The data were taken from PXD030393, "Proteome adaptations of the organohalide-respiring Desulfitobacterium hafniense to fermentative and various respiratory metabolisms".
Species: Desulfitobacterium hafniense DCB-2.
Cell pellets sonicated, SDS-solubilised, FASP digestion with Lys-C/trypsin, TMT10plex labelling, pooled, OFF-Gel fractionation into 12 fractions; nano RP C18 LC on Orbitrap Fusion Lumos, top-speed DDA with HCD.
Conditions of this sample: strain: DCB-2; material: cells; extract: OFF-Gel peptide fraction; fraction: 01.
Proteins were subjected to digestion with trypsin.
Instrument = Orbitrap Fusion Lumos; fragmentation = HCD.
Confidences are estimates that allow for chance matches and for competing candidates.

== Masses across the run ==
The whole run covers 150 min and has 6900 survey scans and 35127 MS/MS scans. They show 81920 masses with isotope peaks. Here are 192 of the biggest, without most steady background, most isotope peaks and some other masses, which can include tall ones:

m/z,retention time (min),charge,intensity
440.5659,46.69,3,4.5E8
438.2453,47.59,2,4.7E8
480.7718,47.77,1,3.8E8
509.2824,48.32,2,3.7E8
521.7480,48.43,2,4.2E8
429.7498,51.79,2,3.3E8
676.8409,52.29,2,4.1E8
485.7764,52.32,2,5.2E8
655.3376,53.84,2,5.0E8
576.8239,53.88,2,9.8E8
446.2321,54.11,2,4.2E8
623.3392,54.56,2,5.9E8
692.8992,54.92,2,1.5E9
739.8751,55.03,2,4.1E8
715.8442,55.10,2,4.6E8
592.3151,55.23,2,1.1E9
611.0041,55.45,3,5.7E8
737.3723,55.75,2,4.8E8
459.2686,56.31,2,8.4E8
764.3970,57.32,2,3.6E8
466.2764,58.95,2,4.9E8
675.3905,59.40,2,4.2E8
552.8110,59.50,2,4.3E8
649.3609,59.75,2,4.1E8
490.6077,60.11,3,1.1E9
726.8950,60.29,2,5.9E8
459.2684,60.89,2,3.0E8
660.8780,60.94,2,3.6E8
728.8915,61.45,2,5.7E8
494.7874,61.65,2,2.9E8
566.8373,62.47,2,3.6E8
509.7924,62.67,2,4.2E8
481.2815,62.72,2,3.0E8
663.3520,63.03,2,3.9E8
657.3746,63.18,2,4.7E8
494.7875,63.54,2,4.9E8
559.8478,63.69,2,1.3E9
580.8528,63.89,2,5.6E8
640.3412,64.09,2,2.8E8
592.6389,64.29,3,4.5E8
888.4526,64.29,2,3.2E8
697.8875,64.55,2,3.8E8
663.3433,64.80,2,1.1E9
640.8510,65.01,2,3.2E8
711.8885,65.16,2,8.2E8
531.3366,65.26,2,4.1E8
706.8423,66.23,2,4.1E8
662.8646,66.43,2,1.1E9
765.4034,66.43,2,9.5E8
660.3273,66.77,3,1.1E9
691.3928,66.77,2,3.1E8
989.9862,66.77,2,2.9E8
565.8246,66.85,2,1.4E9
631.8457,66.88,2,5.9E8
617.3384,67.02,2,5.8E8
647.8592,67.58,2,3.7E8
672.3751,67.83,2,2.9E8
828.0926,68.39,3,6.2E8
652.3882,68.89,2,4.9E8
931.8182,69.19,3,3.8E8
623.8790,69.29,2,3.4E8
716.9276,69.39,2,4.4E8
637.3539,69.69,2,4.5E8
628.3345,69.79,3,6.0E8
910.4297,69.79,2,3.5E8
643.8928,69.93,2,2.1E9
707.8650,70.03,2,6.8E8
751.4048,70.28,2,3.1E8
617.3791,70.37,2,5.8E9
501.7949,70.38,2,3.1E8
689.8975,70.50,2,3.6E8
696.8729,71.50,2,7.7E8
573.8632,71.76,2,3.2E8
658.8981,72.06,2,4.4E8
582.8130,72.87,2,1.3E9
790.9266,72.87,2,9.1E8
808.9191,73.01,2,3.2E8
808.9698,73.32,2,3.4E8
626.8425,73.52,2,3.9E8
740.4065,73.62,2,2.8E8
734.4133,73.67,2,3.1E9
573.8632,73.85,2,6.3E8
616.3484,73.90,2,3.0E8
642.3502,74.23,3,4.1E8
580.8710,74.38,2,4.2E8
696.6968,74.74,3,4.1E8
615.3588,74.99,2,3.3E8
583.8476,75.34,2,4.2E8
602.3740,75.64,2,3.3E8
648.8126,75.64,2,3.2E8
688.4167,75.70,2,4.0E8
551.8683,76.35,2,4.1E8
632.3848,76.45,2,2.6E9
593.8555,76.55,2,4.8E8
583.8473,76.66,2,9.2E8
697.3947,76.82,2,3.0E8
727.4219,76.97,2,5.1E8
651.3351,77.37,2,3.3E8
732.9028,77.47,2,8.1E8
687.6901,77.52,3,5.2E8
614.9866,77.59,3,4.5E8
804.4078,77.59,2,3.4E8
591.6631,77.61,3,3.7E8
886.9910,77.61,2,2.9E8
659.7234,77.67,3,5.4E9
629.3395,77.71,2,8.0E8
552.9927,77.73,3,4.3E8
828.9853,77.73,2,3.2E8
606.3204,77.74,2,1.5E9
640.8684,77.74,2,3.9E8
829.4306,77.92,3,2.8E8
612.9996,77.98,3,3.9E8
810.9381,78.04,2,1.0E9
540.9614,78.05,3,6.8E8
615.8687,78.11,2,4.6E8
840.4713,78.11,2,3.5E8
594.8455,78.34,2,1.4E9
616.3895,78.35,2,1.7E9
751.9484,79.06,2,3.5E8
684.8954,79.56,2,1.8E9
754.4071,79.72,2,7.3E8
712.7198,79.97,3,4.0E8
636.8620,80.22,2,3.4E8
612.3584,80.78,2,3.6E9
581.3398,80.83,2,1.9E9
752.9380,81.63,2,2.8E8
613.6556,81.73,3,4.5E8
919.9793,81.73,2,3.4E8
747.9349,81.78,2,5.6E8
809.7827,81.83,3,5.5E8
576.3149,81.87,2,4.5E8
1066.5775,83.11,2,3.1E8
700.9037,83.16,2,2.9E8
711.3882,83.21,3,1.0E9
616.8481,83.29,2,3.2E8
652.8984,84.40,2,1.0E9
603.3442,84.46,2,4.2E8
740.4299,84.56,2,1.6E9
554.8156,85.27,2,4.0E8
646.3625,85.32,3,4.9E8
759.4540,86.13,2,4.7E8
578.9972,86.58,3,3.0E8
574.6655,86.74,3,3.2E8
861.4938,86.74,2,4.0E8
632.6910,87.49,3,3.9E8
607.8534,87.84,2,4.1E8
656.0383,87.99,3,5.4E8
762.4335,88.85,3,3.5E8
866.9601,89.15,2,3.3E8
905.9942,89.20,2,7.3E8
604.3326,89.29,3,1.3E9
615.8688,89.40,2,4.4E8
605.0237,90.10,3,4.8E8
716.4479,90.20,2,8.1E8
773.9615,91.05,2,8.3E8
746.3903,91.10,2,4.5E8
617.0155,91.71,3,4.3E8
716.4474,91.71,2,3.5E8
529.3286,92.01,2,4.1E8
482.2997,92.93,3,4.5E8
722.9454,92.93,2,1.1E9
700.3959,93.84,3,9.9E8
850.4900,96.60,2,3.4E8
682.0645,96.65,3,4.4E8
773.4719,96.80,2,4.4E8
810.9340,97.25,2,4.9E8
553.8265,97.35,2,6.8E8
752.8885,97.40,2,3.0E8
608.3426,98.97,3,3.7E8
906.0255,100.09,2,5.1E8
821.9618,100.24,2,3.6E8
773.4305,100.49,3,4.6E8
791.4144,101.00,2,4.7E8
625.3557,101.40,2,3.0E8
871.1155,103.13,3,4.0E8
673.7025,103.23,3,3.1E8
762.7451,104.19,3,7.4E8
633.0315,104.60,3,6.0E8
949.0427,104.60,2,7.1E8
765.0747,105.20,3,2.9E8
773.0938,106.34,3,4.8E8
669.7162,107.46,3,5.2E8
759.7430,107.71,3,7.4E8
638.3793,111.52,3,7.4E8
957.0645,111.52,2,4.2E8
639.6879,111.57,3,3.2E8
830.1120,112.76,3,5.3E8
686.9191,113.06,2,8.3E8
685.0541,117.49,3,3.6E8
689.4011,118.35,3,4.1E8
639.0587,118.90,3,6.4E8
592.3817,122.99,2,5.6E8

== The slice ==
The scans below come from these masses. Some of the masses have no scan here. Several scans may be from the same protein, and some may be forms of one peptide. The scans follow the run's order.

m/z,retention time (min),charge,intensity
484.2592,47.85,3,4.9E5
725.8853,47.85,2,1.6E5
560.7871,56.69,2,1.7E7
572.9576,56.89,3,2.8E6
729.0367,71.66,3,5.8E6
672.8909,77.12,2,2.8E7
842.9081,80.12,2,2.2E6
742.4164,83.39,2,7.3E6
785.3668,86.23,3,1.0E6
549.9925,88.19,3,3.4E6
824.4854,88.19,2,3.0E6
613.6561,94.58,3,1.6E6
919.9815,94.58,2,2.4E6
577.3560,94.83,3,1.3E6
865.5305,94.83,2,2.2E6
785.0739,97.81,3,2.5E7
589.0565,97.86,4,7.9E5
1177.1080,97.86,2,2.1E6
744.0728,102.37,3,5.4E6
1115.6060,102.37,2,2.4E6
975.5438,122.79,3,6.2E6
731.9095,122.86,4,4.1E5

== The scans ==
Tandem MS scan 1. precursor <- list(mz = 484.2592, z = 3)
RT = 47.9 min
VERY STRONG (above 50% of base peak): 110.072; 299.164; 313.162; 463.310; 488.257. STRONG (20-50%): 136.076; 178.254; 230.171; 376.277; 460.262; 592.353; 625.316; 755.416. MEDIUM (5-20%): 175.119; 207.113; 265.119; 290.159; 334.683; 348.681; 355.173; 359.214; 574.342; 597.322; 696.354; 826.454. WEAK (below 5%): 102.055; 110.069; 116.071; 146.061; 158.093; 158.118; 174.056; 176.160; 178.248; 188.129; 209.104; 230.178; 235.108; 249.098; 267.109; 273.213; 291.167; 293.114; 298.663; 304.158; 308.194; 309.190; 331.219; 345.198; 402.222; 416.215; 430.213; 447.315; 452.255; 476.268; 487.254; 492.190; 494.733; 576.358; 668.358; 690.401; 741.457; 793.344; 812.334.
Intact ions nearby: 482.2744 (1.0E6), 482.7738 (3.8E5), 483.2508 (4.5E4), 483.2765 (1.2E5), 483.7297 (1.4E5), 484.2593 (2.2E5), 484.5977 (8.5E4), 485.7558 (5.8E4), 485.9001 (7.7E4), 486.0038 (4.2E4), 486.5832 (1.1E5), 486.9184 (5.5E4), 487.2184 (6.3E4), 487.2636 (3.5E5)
Peptide call: [TMT6plex]-EEHAYESK[TMT6plex]
How sure: firm
Source protein: Methyltransferase type 12 (Dhaf_4464, B8FVR5)
Fragment matches: 102.055 imm(E) | 110.072 imm(H) | 136.076 imm(Y) | 207.113 int(AY-28) | 209.104 int(HA) | 230.171 whole tag | 235.108 int(AY) | 249.098 int(EH-18) | 265.119 int(YE-28) | 267.109 int(EH) | 293.114 int(YE) | 304.158 b3-18^2+ | 313.162 b3^2+ | 331.219 a1 | 348.681 b4^2+ | 359.214 b1 | 376.277 y1 | 430.213 b5^2+ | 460.262 a2 | 463.310 y2 | 488.257 b2 | 494.733 b6^2+ | 574.342 y3-18 | 592.353 y3 | 597.322 a3 | 625.316 b3 | 668.358 a4 | 696.354 b4 | 755.416 y4 | 826.454 y5

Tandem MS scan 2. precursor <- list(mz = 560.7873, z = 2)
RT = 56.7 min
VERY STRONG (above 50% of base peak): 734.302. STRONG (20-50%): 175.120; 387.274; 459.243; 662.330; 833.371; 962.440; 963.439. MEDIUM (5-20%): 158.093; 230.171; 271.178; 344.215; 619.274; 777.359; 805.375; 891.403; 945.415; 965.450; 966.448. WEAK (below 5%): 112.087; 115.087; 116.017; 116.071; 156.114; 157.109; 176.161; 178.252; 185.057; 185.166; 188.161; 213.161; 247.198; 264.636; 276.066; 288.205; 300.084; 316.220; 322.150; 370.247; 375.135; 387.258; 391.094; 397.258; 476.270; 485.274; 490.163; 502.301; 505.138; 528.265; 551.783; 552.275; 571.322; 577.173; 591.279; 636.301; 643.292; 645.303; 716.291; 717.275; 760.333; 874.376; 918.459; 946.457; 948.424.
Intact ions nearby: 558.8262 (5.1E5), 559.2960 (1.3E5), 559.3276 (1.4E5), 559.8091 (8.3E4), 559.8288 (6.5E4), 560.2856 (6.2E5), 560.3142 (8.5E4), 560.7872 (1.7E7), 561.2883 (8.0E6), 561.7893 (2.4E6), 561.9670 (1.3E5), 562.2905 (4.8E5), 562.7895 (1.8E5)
Peptide call: [TMT6plex]-NDC[Carbamidomethyl]DVLR
How sure: firm
Source protein: Methyltransferase type 12 (Dhaf_4464, B8FVR5)
Fragment matches: 112.087 imm(R-17) | 157.109 y1-18 | 158.093 y1-17 | 175.120 y1 | 185.166 int(VL-28) | 213.161 int(VL) | 230.171 whole tag | 271.178 y2-17 | 276.066 int(DC[Carbamidomethyl]) | 288.205 y2 | 316.220 a1 | 344.215 b1 | 370.247 y3-17 | 375.135 int(C[Carbamidomethyl]DV) | 387.274 y3 | 391.094 int(DC[Carbamidomethyl]D) | 459.243 b2 | 485.274 y4-17 | 490.163 int(DC[Carbamidomethyl]DV) | 502.301 y4 | 551.783 prec-18^2+ | 552.275 prec-17^2+ | 591.279 a3 | 619.274 b3 | 645.303 y5-17 | 662.330 y5 | 716.291 b4-18 | 717.275 b4-17 | 734.302 b4 | 760.333 y6-17 | 777.359 y6 | 805.375 a5 | 833.371 b5 | 918.459 a6 | 946.457 b6

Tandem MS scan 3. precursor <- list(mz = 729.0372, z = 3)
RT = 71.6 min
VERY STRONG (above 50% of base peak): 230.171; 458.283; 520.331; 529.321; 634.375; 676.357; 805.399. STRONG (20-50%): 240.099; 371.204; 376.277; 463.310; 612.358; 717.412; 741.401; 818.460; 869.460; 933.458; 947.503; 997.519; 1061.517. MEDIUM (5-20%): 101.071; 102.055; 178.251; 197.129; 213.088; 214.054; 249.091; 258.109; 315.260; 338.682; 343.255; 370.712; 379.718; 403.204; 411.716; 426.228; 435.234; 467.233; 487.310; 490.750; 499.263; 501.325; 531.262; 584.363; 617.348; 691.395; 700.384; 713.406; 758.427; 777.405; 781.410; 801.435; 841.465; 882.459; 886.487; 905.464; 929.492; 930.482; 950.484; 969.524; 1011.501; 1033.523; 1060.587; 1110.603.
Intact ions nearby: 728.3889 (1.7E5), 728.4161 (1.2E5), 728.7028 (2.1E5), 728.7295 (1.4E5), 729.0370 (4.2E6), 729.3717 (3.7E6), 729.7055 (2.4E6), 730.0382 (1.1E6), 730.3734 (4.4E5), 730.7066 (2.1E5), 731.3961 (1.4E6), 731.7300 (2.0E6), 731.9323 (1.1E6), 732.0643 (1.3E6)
Peptide call: [TMT6plex]-LDAM[Oxidation]EQQLETM[Oxidation]NGSK[TMT6plex]
How sure: firm
Source protein: Methyltransferase type 12 (Dhaf_4464, B8FVR5)
Fragment matches: 101.071 imm(Q) | 102.055 imm(E) | 230.171 whole tag | 240.099 int(EQ-18) | 249.091 int(TM[Oxidation]) | 258.109 int(EQ) | 315.260 a1 | 343.255 b1 | 376.277 y1 | 458.283 b2 | 463.310 y2 | 501.325 a3 | 520.331 y3 | 529.321 b3 | 612.358 b4-64 | 617.348 y4-17 | 634.375 y4 | 676.357 b4 | 717.412 y5-64 | 741.401 b5-64 | 777.405 a5 | 781.410 y5 | 805.399 b5 | 818.460 y6-64 | 869.460 b6-64 | 882.459 y6 | 905.464 a6 | 933.458 b6 | 947.503 y7-64 | 997.519 b7-64 | 1011.501 y7 | 1033.523 a7 | 1060.587 y8-64 | 1061.517 b7 | 1110.603 b8-64

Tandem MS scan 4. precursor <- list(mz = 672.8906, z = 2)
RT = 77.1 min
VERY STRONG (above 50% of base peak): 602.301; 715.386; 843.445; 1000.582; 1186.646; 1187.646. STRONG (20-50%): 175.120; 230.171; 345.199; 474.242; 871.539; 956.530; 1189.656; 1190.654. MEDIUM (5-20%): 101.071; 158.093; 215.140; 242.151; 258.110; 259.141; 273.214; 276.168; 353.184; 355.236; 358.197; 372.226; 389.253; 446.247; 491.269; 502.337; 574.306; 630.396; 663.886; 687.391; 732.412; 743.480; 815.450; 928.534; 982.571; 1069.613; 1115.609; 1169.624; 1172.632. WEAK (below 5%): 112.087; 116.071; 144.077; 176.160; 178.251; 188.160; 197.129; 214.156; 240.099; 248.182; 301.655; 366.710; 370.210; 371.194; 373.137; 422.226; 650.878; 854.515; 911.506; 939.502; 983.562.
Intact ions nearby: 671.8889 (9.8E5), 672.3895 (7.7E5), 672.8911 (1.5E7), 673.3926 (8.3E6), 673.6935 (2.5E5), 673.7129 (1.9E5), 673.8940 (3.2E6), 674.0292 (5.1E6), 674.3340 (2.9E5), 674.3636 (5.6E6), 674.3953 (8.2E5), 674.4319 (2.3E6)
Peptide call: [TMT6plex]-DEQLQIITR
How sure: firm
Source protein: Methyltransferase type 12 (Dhaf_4464, B8FVR5)
Fragment matches: 101.071 imm(Q) | 112.087 imm(R-17) | 158.093 y1-17 | 175.120 y1 | 197.129 int(IT-18) | 214.156 int(QL-28) | 215.140 int(IT) | 230.171 whole tag | 240.099 int(EQ-18) | 242.151 int(QL) | 258.110 int(EQ) | 259.141 y2-17 | 276.168 y2 | 345.199 b1 | 353.184 int(EQL-18) | 355.236 int(LQI) | 370.210 int(QLQ) | 371.194 int(EQL) | 372.226 y3-17 | 389.253 y3 | 446.247 a2 | 474.242 b2 | 502.337 y4 | 574.306 a3 | 602.301 b3 | 630.396 y5 | 663.886 prec-18^2+ | 687.391 a4 | 715.386 b4 | 743.480 y6 | 815.450 a5 | 843.445 b5 | 854.515 y7-17 | 871.539 y7 | 928.534 a6 | 939.502 b6-17 | 956.530 b6 | 982.571 y8-18 | 983.562 y8-17 | 1000.582 y8 | 1069.613 b7

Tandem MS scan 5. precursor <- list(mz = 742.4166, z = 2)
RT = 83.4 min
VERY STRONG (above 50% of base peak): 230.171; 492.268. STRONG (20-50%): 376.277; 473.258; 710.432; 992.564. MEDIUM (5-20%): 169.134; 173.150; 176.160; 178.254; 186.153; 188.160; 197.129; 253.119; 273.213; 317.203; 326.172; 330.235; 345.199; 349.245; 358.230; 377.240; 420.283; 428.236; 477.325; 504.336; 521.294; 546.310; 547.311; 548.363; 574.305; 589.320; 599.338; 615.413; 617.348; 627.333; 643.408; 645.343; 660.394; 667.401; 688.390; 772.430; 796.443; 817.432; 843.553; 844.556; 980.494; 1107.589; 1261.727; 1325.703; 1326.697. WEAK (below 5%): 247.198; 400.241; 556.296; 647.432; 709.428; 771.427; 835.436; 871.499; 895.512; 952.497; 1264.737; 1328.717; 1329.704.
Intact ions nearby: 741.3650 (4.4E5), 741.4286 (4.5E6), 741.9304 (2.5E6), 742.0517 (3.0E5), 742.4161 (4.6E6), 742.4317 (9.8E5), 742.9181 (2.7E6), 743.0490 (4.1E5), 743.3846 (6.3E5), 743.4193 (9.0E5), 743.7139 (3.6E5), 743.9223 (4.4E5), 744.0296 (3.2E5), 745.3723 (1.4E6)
Peptide call: [TMT6plex]-FDPVEYQK[TMT6plex]
How sure: firm
Source protein: Methyltransferase type 12 (Dhaf_4464, B8FVR5)
Fragment matches: 230.171 whole tag | 326.172 int(PVE) | 349.245 a1 | 376.277 y1 | 377.240 b1 | 492.268 b2 | 504.336 y2 | 589.320 b3 | 660.394 a4 | 667.401 y3 | 688.390 b4 | 796.443 y4 | 817.432 b5 | 895.512 y5 | 952.497 a6 | 980.494 b6 | 992.564 y6 | 1107.589 y7

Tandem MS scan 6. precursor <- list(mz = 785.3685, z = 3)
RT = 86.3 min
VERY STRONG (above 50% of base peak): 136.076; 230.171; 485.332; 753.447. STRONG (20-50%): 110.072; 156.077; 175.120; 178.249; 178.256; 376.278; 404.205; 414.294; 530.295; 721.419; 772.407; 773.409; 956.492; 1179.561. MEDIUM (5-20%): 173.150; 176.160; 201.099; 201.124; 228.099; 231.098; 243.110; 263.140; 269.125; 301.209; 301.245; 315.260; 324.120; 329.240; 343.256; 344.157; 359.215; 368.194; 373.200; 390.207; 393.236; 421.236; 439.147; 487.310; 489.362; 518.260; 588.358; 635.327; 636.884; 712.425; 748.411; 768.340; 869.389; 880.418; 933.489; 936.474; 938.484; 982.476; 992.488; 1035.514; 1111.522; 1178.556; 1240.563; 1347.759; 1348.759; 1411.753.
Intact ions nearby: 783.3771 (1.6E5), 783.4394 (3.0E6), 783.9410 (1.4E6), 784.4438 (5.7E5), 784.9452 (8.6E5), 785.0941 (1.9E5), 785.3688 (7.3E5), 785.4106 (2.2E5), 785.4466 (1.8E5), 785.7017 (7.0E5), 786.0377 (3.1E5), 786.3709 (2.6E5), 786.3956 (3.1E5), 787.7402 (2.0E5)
Peptide call: [TMT6plex]-YHYNIDVGDM[Oxidation]DILSETSH
How sure: fair
Source protein: Methyltransferase type 12 (Dhaf_4464, B8FVR5), if the peptide is right
Fragment matches: 110.072 imm(H) | 136.076 imm(Y) | 156.077 y1 | 228.099 y4-18^2+ | 230.171 whole tag | 243.110 y2 | 344.157 y3 | 393.236 b1 | 404.205 b4^2+ | 518.260 b6^2+ | 530.295 b2 | 1035.514 b6

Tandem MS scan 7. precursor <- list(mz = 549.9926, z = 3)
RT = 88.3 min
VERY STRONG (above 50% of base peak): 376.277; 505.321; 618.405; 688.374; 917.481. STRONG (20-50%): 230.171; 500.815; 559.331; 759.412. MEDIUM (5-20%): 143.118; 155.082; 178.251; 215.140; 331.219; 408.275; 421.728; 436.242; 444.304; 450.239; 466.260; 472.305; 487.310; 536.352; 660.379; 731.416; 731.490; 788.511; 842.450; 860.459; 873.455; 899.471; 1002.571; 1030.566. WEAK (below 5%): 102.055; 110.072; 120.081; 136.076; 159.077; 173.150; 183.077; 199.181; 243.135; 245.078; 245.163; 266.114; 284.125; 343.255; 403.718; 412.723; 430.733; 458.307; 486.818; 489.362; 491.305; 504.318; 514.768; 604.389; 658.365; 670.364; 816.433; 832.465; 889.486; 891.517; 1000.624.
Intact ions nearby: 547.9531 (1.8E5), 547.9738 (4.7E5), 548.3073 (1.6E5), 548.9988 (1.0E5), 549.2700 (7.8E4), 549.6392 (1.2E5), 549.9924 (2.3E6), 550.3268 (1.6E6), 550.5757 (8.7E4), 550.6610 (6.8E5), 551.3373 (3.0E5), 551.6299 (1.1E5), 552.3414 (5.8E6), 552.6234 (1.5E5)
Peptide call: [TMT6plex]-TLDEATGIIEK[TMT6plex]
How sure: firm
Source protein: Nitrite and sulphite reductase 4Fe-4S region (Dhaf_0868, B8FX45)
Fragment matches: 102.055 imm(E) | 159.077 int(TG) | 215.140 int(IE-28) | 230.171 whole tag | 243.135 int(IE) | 245.078 int(DE) | 331.219 b1 | 376.277 y1 | 444.304 b2 | 487.310 y2-18 | 505.321 y2 | 559.331 b3 | 618.405 y3 | 660.379 a4 | 670.364 b4-18 | 688.374 b4 | 731.416 a5 | 731.490 y4 | 759.412 b5 | 788.511 y5 | 832.465 a6 | 842.450 b6-18 | 860.459 b6 | 889.486 a7 | 899.471 b7-18 | 917.481 b7 | 1002.571 a8 | 1030.566 b8

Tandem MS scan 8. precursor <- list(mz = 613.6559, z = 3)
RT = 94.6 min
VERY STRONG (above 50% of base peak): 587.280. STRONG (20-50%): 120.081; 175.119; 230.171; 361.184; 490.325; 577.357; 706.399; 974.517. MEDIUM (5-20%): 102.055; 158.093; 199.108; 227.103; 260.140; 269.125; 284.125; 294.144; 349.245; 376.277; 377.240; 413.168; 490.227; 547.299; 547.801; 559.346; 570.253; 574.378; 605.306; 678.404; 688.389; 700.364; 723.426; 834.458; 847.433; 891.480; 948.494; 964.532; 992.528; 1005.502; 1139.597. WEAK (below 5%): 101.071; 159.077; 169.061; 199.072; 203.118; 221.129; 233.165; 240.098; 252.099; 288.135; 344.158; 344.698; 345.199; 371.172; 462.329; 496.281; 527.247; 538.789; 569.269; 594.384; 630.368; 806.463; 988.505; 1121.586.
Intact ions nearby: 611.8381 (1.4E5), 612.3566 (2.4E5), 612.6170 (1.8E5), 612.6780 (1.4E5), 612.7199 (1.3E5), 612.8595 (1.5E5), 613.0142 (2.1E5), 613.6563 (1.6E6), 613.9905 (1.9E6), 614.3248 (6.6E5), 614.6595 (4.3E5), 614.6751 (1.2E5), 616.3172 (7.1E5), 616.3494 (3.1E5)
Peptide call: [TMT6plex]-FLSEQGTFIPEGER
How sure: firm
Source protein: Methyltransferase type 12 (Dhaf_4464, B8FVR5)
Fragment matches: 101.071 imm(Q) | 102.055 imm(E) | 120.081 imm(F) | 158.093 y1-17 | 159.077 int(GT) | 175.119 y1 | 199.108 int(PE-28) | 227.103 int(PE) | 230.171 whole tag | 284.125 int(PEG) | 294.144 y5^2+ | 344.158 y3-17 | 349.245 a1 | 361.184 y3 | 377.240 b1 | 413.168 int(PEGE) | 462.329 a2 | 490.227 y4 | 490.325 b2 | 559.346 b3-18 | 569.269 y5-18 | 570.253 y5-17 | 577.357 b3 | 587.280 y5 | 678.404 a4 | 688.389 b4-18 | 700.364 y6 | 706.399 b4 | 806.463 a5 | 834.458 b5 | 847.433 y7 | 891.480 b6 | 964.532 a7 | 974.517 b7-18 | 992.528 b7 | 1005.502 y9 | 1121.586 b8-18 | 1139.597 b8

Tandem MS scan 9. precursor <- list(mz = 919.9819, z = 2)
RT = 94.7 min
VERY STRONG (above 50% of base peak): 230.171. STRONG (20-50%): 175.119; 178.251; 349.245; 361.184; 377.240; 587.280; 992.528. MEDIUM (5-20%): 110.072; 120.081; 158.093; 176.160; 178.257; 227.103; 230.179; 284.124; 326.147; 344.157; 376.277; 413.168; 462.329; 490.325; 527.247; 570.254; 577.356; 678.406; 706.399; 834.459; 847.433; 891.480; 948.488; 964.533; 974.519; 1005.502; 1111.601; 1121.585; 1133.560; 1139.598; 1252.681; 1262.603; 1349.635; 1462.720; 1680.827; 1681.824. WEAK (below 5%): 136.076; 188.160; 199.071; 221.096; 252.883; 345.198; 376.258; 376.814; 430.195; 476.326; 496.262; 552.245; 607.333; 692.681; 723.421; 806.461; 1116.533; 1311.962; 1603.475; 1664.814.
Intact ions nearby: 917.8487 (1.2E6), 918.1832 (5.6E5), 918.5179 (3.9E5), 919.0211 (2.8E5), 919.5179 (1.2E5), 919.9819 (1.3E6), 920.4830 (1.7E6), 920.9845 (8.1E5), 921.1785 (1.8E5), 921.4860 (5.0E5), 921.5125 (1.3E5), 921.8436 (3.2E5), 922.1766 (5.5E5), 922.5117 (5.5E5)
Same neutral mass as scan 8, at another charge and at about the same time. The peaks in common include that scan's b6, b7, b8, y1, y3, y5, y7 and y9.
Peptide call: [TMT6plex]-FLSEQGTFIPEGER
How sure: firm
Source protein: Methyltransferase type 12 (Dhaf_4464, B8FVR5)
Fragment matches: 120.081 imm(F) | 158.093 y1-17 | 175.119 y1 | 227.103 int(PE) | 230.171 whole tag | 284.124 int(PEG) | 344.157 y3-17 | 349.245 a1 | 361.184 y3 | 377.240 b1 | 413.168 int(PEGE) | 462.329 a2 | 490.325 b2 | 570.254 y5-17 | 577.356 b3 | 587.280 y5 | 678.406 a4 | 706.399 b4 | 806.461 a5 | 834.459 b5 | 847.433 y7 | 891.480 b6 | 948.488 y8 | 964.533 a7 | 974.519 b7-18 | 992.528 b7 | 1005.502 y9 | 1111.601 a8 | 1116.533 y10-17 | 1121.585 b8-18 | 1133.560 y10 | 1139.598 b8 | 1252.681 b9 | 1262.603 y11 | 1349.635 y12 | 1462.720 y13

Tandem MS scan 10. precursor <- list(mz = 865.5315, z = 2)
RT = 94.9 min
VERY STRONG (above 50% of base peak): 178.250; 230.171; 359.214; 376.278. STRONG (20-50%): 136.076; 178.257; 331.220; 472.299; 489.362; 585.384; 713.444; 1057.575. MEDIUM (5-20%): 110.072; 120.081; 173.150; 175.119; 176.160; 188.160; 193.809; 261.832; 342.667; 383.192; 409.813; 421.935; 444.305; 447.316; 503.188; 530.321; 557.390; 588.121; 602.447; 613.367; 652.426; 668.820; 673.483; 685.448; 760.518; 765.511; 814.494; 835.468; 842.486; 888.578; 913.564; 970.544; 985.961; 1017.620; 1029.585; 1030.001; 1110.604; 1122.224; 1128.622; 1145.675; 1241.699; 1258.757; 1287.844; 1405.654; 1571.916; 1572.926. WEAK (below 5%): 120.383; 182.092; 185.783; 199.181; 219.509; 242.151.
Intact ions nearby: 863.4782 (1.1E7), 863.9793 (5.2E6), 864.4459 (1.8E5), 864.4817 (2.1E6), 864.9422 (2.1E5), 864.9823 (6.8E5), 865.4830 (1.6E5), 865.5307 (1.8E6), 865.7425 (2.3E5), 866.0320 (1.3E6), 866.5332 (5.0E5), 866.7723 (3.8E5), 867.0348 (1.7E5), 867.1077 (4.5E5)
Peptide call: [TMT6plex]-ELLQEQSALLK[TMT6plex]
How sure: firm
Source protein: Nitrite and sulphite reductase 4Fe-4S region (Dhaf_0868, B8FX45)
Fragment matches: 230.171 whole tag | 242.151 int(LQ) | 331.220 a1 | 359.214 b1 | 376.278 y1 | 444.305 a2 | 472.299 b2 | 489.362 y2 | 557.390 a3 | 585.384 b3 | 602.447 y3 | 673.483 y4 | 685.448 a4 | 713.444 b4 | 760.518 y5 | 814.494 a5 | 842.486 b5 | 888.578 y6 | 970.544 b6 | 1017.620 y7 | 1029.585 a7 | 1057.575 b7 | 1110.604 b8-18 | 1128.622 b8 | 1145.675 y8 | 1241.699 b9 | 1258.757 y9

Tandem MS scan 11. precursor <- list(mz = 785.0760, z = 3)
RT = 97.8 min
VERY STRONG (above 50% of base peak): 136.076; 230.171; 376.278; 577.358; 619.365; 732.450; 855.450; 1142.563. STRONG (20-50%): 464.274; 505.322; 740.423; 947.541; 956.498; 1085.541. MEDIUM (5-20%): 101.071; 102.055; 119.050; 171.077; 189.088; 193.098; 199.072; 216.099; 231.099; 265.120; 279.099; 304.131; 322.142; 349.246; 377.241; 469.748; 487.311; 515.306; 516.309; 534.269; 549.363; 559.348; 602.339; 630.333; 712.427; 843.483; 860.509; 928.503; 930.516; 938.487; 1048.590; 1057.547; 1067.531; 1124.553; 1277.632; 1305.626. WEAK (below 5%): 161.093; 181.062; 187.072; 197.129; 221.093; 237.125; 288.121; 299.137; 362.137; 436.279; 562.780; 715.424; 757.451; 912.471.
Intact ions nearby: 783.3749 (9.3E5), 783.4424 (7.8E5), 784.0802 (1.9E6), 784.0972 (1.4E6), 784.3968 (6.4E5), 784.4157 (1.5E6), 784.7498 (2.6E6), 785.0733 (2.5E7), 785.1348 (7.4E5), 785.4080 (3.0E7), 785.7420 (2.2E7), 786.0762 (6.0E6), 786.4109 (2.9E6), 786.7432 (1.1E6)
Peptide call: [TMT6plex]-FSLYDTEGYTSQLNEK[TMT6plex]
How sure: firm
Source protein: Nitrite and sulphite reductase 4Fe-4S region (Dhaf_0868, B8FX45)
Fragment matches: 101.071 imm(Q) | 102.055 imm(E) | 136.076 imm(Y) | 161.093 int(TS-28) | 171.077 int(TS-18) | 187.072 int(EG) | 189.088 int(TS) | 193.098 int(GY-28) | 216.099 int(SQ) | 221.093 int(GY) | 230.171 whole tag | 231.099 int(TE) | 237.125 int(YT-28) | 265.120 int(YT) | 279.099 int(YD) | 288.121 int(TEG) | 304.131 int(GYT-18) | 322.142 int(GYT) | 349.246 a1 | 376.278 y1 | 377.241 b1 | 436.279 a2 | 464.274 b2 | 487.311 y2-18 | 505.322 y2 | 549.363 a3 | 559.348 b3-18 | 577.358 b3 | 602.339 y3-17 | 619.365 y3 | 712.427 a4 | 715.424 y4-17 | 732.450 y4 | 740.423 b4 | 843.483 y5-17 | 855.450 b5 | 860.509 y5 | 928.503 a6 | 930.516 y6-17 | 938.487 b6-18 | 947.541 y6 | 956.498 b6 | 1048.590 y7 | 1057.547 a7 | 1067.531 b7-18 | 1085.541 b7 | 1124.553 b8-18 | 1142.563 b8 | 1277.632 a9 | 1305.626 b9

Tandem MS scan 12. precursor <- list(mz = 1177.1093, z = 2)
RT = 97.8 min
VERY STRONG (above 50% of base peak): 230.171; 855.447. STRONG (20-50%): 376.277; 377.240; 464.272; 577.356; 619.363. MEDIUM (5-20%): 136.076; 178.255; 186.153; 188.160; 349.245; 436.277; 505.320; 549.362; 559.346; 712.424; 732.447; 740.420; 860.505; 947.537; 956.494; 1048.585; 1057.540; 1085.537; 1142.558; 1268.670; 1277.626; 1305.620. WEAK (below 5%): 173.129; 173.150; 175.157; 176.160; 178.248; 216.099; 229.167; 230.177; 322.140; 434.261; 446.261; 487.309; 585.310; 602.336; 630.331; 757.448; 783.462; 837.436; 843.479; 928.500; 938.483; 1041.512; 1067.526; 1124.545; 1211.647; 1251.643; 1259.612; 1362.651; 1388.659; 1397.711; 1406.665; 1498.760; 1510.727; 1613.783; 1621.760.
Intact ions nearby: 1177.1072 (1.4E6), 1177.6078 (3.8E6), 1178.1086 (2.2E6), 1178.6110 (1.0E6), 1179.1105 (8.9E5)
The same neutral mass as scan 11, at another charge and at about the same time. Shared peaks include that scan's b9, y1, y2, y3, y4, y5, y6 and y7.
Peptide call: [TMT6plex]-FSLYDTEGYTSQLNEK[TMT6plex]
How sure: firm
Source protein: Nitrite and sulphite reductase 4Fe-4S region (Dhaf_0868, B8FX45)
Fragment matches: 136.076 imm(Y) | 216.099 int(SQ) | 230.171 whole tag | 322.140 int(GYT) | 349.245 a1 | 376.277 y1 | 377.240 b1 | 436.277 a2 | 446.261 b2-18 | 464.272 b2 | 487.309 y2-18 | 505.320 y2 | 549.362 a3 | 559.346 b3-18 | 577.356 b3 | 602.336 y3-17 | 619.363 y3 | 712.424 a4 | 732.447 y4 | 740.420 b4 | 837.436 b5-18 | 843.479 y5-17 | 855.447 b5 | 860.505 y5 | 928.500 a6 | 938.483 b6-18 | 947.537 y6 | 956.494 b6 | 1048.585 y7 | 1057.540 a7 | 1067.526 b7-18 | 1085.537 b7 | 1124.545 b8-18 | 1142.558 b8 | 1211.647 y8 | 1251.643 y9-17 | 1268.670 y9 | 1277.626 a9 | 1305.620 b9 | 1388.659 b10-18 | 1397.711 y10 | 1406.665 b10 | 1498.760 y11 | 1613.783 y12 | 1621.760 b12

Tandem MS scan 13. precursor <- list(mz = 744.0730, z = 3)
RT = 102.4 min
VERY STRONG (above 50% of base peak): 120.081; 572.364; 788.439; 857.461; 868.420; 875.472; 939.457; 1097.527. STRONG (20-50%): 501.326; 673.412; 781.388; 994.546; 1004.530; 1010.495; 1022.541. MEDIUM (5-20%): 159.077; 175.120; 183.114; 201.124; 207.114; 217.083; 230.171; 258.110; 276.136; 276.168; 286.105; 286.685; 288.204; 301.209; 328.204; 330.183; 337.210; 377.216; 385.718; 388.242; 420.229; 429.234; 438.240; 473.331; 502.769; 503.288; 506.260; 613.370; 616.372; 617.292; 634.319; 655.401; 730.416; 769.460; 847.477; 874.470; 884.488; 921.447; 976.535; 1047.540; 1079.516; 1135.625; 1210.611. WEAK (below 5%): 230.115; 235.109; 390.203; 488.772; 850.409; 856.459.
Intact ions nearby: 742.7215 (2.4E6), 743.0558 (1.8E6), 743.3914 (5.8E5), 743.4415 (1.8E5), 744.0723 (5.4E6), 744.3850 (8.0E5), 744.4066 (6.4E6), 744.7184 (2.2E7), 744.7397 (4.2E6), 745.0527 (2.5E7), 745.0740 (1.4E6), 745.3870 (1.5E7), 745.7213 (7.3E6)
Peptide call: [TMT6plex]-C[Carbamidomethyl]ILNSTEVTVDGVPVEIR
How sure: good
Source protein: Methyltransferase type 12 (Dhaf_4464, B8FVR5)
Fragment matches: 175.120 y1 | 230.171 whole tag | 288.204 y2 | 390.203 b1 | 503.288 b2 | 613.370 y5 | 616.372 b3 | 730.416 b4 | 769.460 y7 | 884.488 y8 | 1047.540 b7
Looks chimeric with: [TMT6plex]-ASLATDSFLSAASFQETTR (3+), giving 276.168 y2 | 377.216 y3 | 388.242 b2 | 501.326 b3 | 506.260 y4 | 572.364 b4 | 634.319 y5 | 673.412 b5 | 781.388 y6 | 788.439 b6 | 868.420 y7 | 875.472 b7 | 939.457 y8 | 1010.495 y9 | 1022.541 b8 | 1097.527 y10 | 1135.625 b9 | 1210.611 y11

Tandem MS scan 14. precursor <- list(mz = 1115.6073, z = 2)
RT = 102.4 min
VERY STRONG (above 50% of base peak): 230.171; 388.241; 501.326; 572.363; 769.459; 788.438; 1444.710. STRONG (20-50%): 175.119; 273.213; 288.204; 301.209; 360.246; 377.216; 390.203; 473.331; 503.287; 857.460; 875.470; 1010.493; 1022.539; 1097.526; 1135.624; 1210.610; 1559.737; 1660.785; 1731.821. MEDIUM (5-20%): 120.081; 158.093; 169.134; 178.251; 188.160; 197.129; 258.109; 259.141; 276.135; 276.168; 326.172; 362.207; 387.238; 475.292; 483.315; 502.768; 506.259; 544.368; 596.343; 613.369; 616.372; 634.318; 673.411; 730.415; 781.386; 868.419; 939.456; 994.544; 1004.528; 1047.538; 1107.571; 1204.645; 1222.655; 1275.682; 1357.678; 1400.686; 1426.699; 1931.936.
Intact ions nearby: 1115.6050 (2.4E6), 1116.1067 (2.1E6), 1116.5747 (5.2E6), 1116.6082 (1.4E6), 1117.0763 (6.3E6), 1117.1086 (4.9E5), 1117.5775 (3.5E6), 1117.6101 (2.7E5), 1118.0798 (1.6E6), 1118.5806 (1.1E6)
The same neutral mass as scan 13, in a different charge state and at about the same time. The peaks in common include that scan's b2, b3, b4, b7, y1, y2, y5 and y7.
Peptide call: [TMT6plex]-C[Carbamidomethyl]ILNSTEVTVDGVPVEIR
How sure: firm
Source protein: Methyltransferase type 12 (Dhaf_4464, B8FVR5)
Fragment matches: 158.093 y1-17 | 175.119 y1 | 230.171 whole tag | 288.204 y2 | 326.172 int(PVE) | 362.207 a1 | 390.203 b1 | 475.292 a2 | 503.287 b2 | 596.343 y5-17 | 613.369 y5 | 616.372 b3 | 730.415 b4 | 769.459 y7 | 1047.538 b7
Looks chimeric with: [TMT6plex]-ASLATDSFLSAASFQETTR (2+), giving 276.168 y2 | 377.216 y3 | 388.241 b2 | 501.326 b3 | 506.259 y4 | 572.363 b4 | 634.318 y5 | 673.411 b5 | 781.386 y6 | 788.438 b6 | 868.419 y7 | 875.470 b7 | 939.456 y8 | 1010.493 y9 | 1022.539 b8 | 1097.526 y10 | 1135.624 b9 | 1210.610 y11 | 1222.655 b10 | 1357.678 y12 | 1444.710 y13 | 1559.737 y14 | 1660.785 y15 | 1731.821 y16 | 1931.936 y18

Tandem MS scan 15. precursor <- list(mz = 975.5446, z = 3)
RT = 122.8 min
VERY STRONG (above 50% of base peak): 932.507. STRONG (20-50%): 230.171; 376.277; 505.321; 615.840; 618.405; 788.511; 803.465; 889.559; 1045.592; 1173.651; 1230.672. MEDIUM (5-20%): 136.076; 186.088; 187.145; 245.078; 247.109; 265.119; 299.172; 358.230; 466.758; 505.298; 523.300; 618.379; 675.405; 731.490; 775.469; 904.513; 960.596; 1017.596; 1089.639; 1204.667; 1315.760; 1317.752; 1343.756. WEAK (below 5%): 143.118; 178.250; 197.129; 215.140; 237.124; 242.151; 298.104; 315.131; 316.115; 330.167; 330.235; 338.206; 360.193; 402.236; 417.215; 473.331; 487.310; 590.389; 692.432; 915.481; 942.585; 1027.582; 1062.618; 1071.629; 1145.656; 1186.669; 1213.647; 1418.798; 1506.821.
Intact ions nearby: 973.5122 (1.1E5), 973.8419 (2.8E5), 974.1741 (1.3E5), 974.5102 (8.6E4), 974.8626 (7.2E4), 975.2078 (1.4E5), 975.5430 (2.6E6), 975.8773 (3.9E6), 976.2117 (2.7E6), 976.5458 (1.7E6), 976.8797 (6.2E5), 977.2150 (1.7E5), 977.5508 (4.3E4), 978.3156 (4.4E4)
Relative to scan 7, this peptide measures about 1276.66 Da heavier. Recurring here: that scan's y1, y2, y3, y4 and y5.
Peptide call: [TMT6plex]-QFLGQEIQGLYTLDEATGIIEK[TMT6plex]
How sure: firm
Source protein: Nitrite and sulphite reductase 4Fe-4S region (Dhaf_0868, B8FX45)
Fragment matches: 136.076 imm(Y) | 186.088 int(GQ) | 187.145 int(TL-28) | 197.129 int(TL-18) | 215.140 int(TL) | 230.171 whole tag | 237.124 int(YT-28) | 242.151 int(IQ) | 245.078 int(DE) | 247.109 int(YT-18) | 265.119 int(YT) | 298.104 int(DEA-18) | 299.172 int(LGQ) | 315.131 int(GQE) | 316.115 int(DEA) | 330.167 int(TLD) | 330.235 a1 | 358.230 b1 | 376.277 y1 | 487.310 y2-18 | 505.298 b2 | 505.321 y2 | 590.389 a3 | 618.379 b3 | 618.405 y3 | 675.405 b4 | 731.490 y4 | 775.469 a5 | 788.511 y5 | 803.465 b5 | 889.559 y6 | 904.513 a6 | 915.481 b6-17 | 932.507 b6 | 942.585 y7-18 | 960.596 y7 | 1017.596 a7 | 1027.582 b7-18 | 1045.592 b7 | 1071.629 y8-18 | 1089.639 y8 | 1145.656 a8 | 1173.651 b8 | 1204.667 y9 | 1213.647 b9-17 | 1230.672 b9 | 1315.760 a10 | 1317.752 y10 | 1343.756 b10 | 1418.798 y11 | 1506.821 b11

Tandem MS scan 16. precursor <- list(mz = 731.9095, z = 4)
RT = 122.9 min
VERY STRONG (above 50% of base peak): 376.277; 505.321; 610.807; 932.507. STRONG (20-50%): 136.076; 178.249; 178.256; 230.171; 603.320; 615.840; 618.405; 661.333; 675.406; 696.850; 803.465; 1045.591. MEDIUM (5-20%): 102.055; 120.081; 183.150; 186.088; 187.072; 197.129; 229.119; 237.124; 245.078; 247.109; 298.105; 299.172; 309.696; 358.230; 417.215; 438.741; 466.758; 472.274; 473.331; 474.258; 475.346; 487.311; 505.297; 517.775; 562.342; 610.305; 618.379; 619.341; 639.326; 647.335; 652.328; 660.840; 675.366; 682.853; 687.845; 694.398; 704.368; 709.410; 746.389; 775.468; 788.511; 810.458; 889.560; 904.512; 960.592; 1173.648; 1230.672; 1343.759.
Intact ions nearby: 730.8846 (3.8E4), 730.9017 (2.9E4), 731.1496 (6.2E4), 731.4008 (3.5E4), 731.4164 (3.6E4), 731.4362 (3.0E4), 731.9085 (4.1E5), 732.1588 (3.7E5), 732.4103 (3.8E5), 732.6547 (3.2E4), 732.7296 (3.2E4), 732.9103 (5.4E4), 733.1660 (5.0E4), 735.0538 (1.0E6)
The same neutral mass as scan 15, in a different charge state and at about the same time. Recurring here: scan 15's b9, b10, y1, y2, y3, y5, y6 and y7.
Peptide call: [TMT6plex]-QFLGQEIQGLYTLDEATGIIEK[TMT6plex]
How sure: firm
Source protein: Nitrite and sulphite reductase 4Fe-4S region (Dhaf_0868, B8FX45)
Fragment matches: 102.055 imm(E) | 120.081 imm(F) | 136.076 imm(Y) | 186.088 int(GQ) | 229.119 int(LD) | 230.171 whole tag | 245.078 int(DE) | 299.172 int(LGQ) | 358.230 b1 | 376.277 y1 | 487.311 y2-18 | 505.297 b2 | 505.321 y2 | 618.379 b3 | 618.405 y3 | 675.406 b4 | 775.468 a5 | 788.511 y5 | 803.465 b5 | 889.560 y6 | 904.512 a6 | 932.507 b6 | 960.592 y7 | 1045.591 b7 | 1173.648 b8 | 1230.672 b9 | 1343.759 b10

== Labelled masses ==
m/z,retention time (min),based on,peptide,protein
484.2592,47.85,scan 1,[TMT6plex]-EEHAYESK[TMT6plex],Methyltransferase type 12 (B8FVR5)
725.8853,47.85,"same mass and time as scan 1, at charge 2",[TMT6plex]-EEHAYESK[TMT6plex],Methyltransferase type 12 (B8FVR5)
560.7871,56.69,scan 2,[TMT6plex]-NDC[Carbamidomethyl]DVLR,Methyltransferase type 12 (B8FVR5)
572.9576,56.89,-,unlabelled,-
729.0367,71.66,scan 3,[TMT6plex]-LDAM[Oxidation]EQQLETM[Oxidation]NGSK[TMT6plex],Methyltransferase type 12 (B8FVR5)
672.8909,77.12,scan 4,[TMT6plex]-DEQLQIITR,Methyltransferase type 12 (B8FVR5)
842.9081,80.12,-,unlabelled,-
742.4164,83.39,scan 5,[TMT6plex]-FDPVEYQK[TMT6plex],Methyltransferase type 12 (B8FVR5)
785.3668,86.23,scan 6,[TMT6plex]-YHYNIDVGDM[Oxidation]DILSETSH (uncertain),"Methyltransferase type 12 (B8FVR5), if the peptide is right"
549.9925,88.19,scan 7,[TMT6plex]-TLDEATGIIEK[TMT6plex],Nitrite and sulphite reductase 4Fe-4S region (B8FX45)
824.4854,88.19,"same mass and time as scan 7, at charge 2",[TMT6plex]-TLDEATGIIEK[TMT6plex],Nitrite and sulphite reductase 4Fe-4S region (B8FX45)
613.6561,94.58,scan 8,[TMT6plex]-FLSEQGTFIPEGER,Methyltransferase type 12 (B8FVR5)
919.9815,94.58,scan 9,[TMT6plex]-FLSEQGTFIPEGER,Methyltransferase type 12 (B8FVR5)
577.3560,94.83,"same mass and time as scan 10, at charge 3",[TMT6plex]-ELLQEQSALLK[TMT6plex],Nitrite and sulphite reductase 4Fe-4S region (B8FX45)
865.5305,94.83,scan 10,[TMT6plex]-ELLQEQSALLK[TMT6plex],Nitrite and sulphite reductase 4Fe-4S region (B8FX45)
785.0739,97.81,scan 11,[TMT6plex]-FSLYDTEGYTSQLNEK[TMT6plex],Nitrite and sulphite reductase 4Fe-4S region (B8FX45)
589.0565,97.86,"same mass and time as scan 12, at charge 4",[TMT6plex]-FSLYDTEGYTSQLNEK[TMT6plex],Nitrite and sulphite reductase 4Fe-4S region (B8FX45)
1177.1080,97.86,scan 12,[TMT6plex]-FSLYDTEGYTSQLNEK[TMT6plex],Nitrite and sulphite reductase 4Fe-4S region (B8FX45)
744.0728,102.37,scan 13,[TMT6plex]-C[Carbamidomethyl]ILNSTEVTVDGVPVEIR,Methyltransferase type 12 (B8FVR5)
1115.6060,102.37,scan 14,[TMT6plex]-C[Carbamidomethyl]ILNSTEVTVDGVPVEIR,Methyltransferase type 12 (B8FVR5)
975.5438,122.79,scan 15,[TMT6plex]-QFLGQEIQGLYTLDEATGIIEK[TMT6plex],Nitrite and sulphite reductase 4Fe-4S region (B8FX45)
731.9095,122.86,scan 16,[TMT6plex]-QFLGQEIQGLYTLDEATGIIEK[TMT6plex],Nitrite and sulphite reductase 4Fe-4S region (B8FX45)

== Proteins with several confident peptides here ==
- Scans 1, 2, 3, 4, 5, 8, 9, 13 and 14: 7 peptides of Methyltransferase type 12 (Dhaf_4464, B8FVR5). These scans cover residues 194-207, 252-259, 301-326, 389-403, 421-429 and 492-498 of its 543 residues. Scan 6 may belong here too.
- Scans 7, 10, 11, 12, 15 and 16: 4 peptides of Nitrite and sulphite reductase 4Fe-4S region (Dhaf_0868, B8FX45). These scans cover residues 122-132, 228-243 and 298-319 of its 352 residues.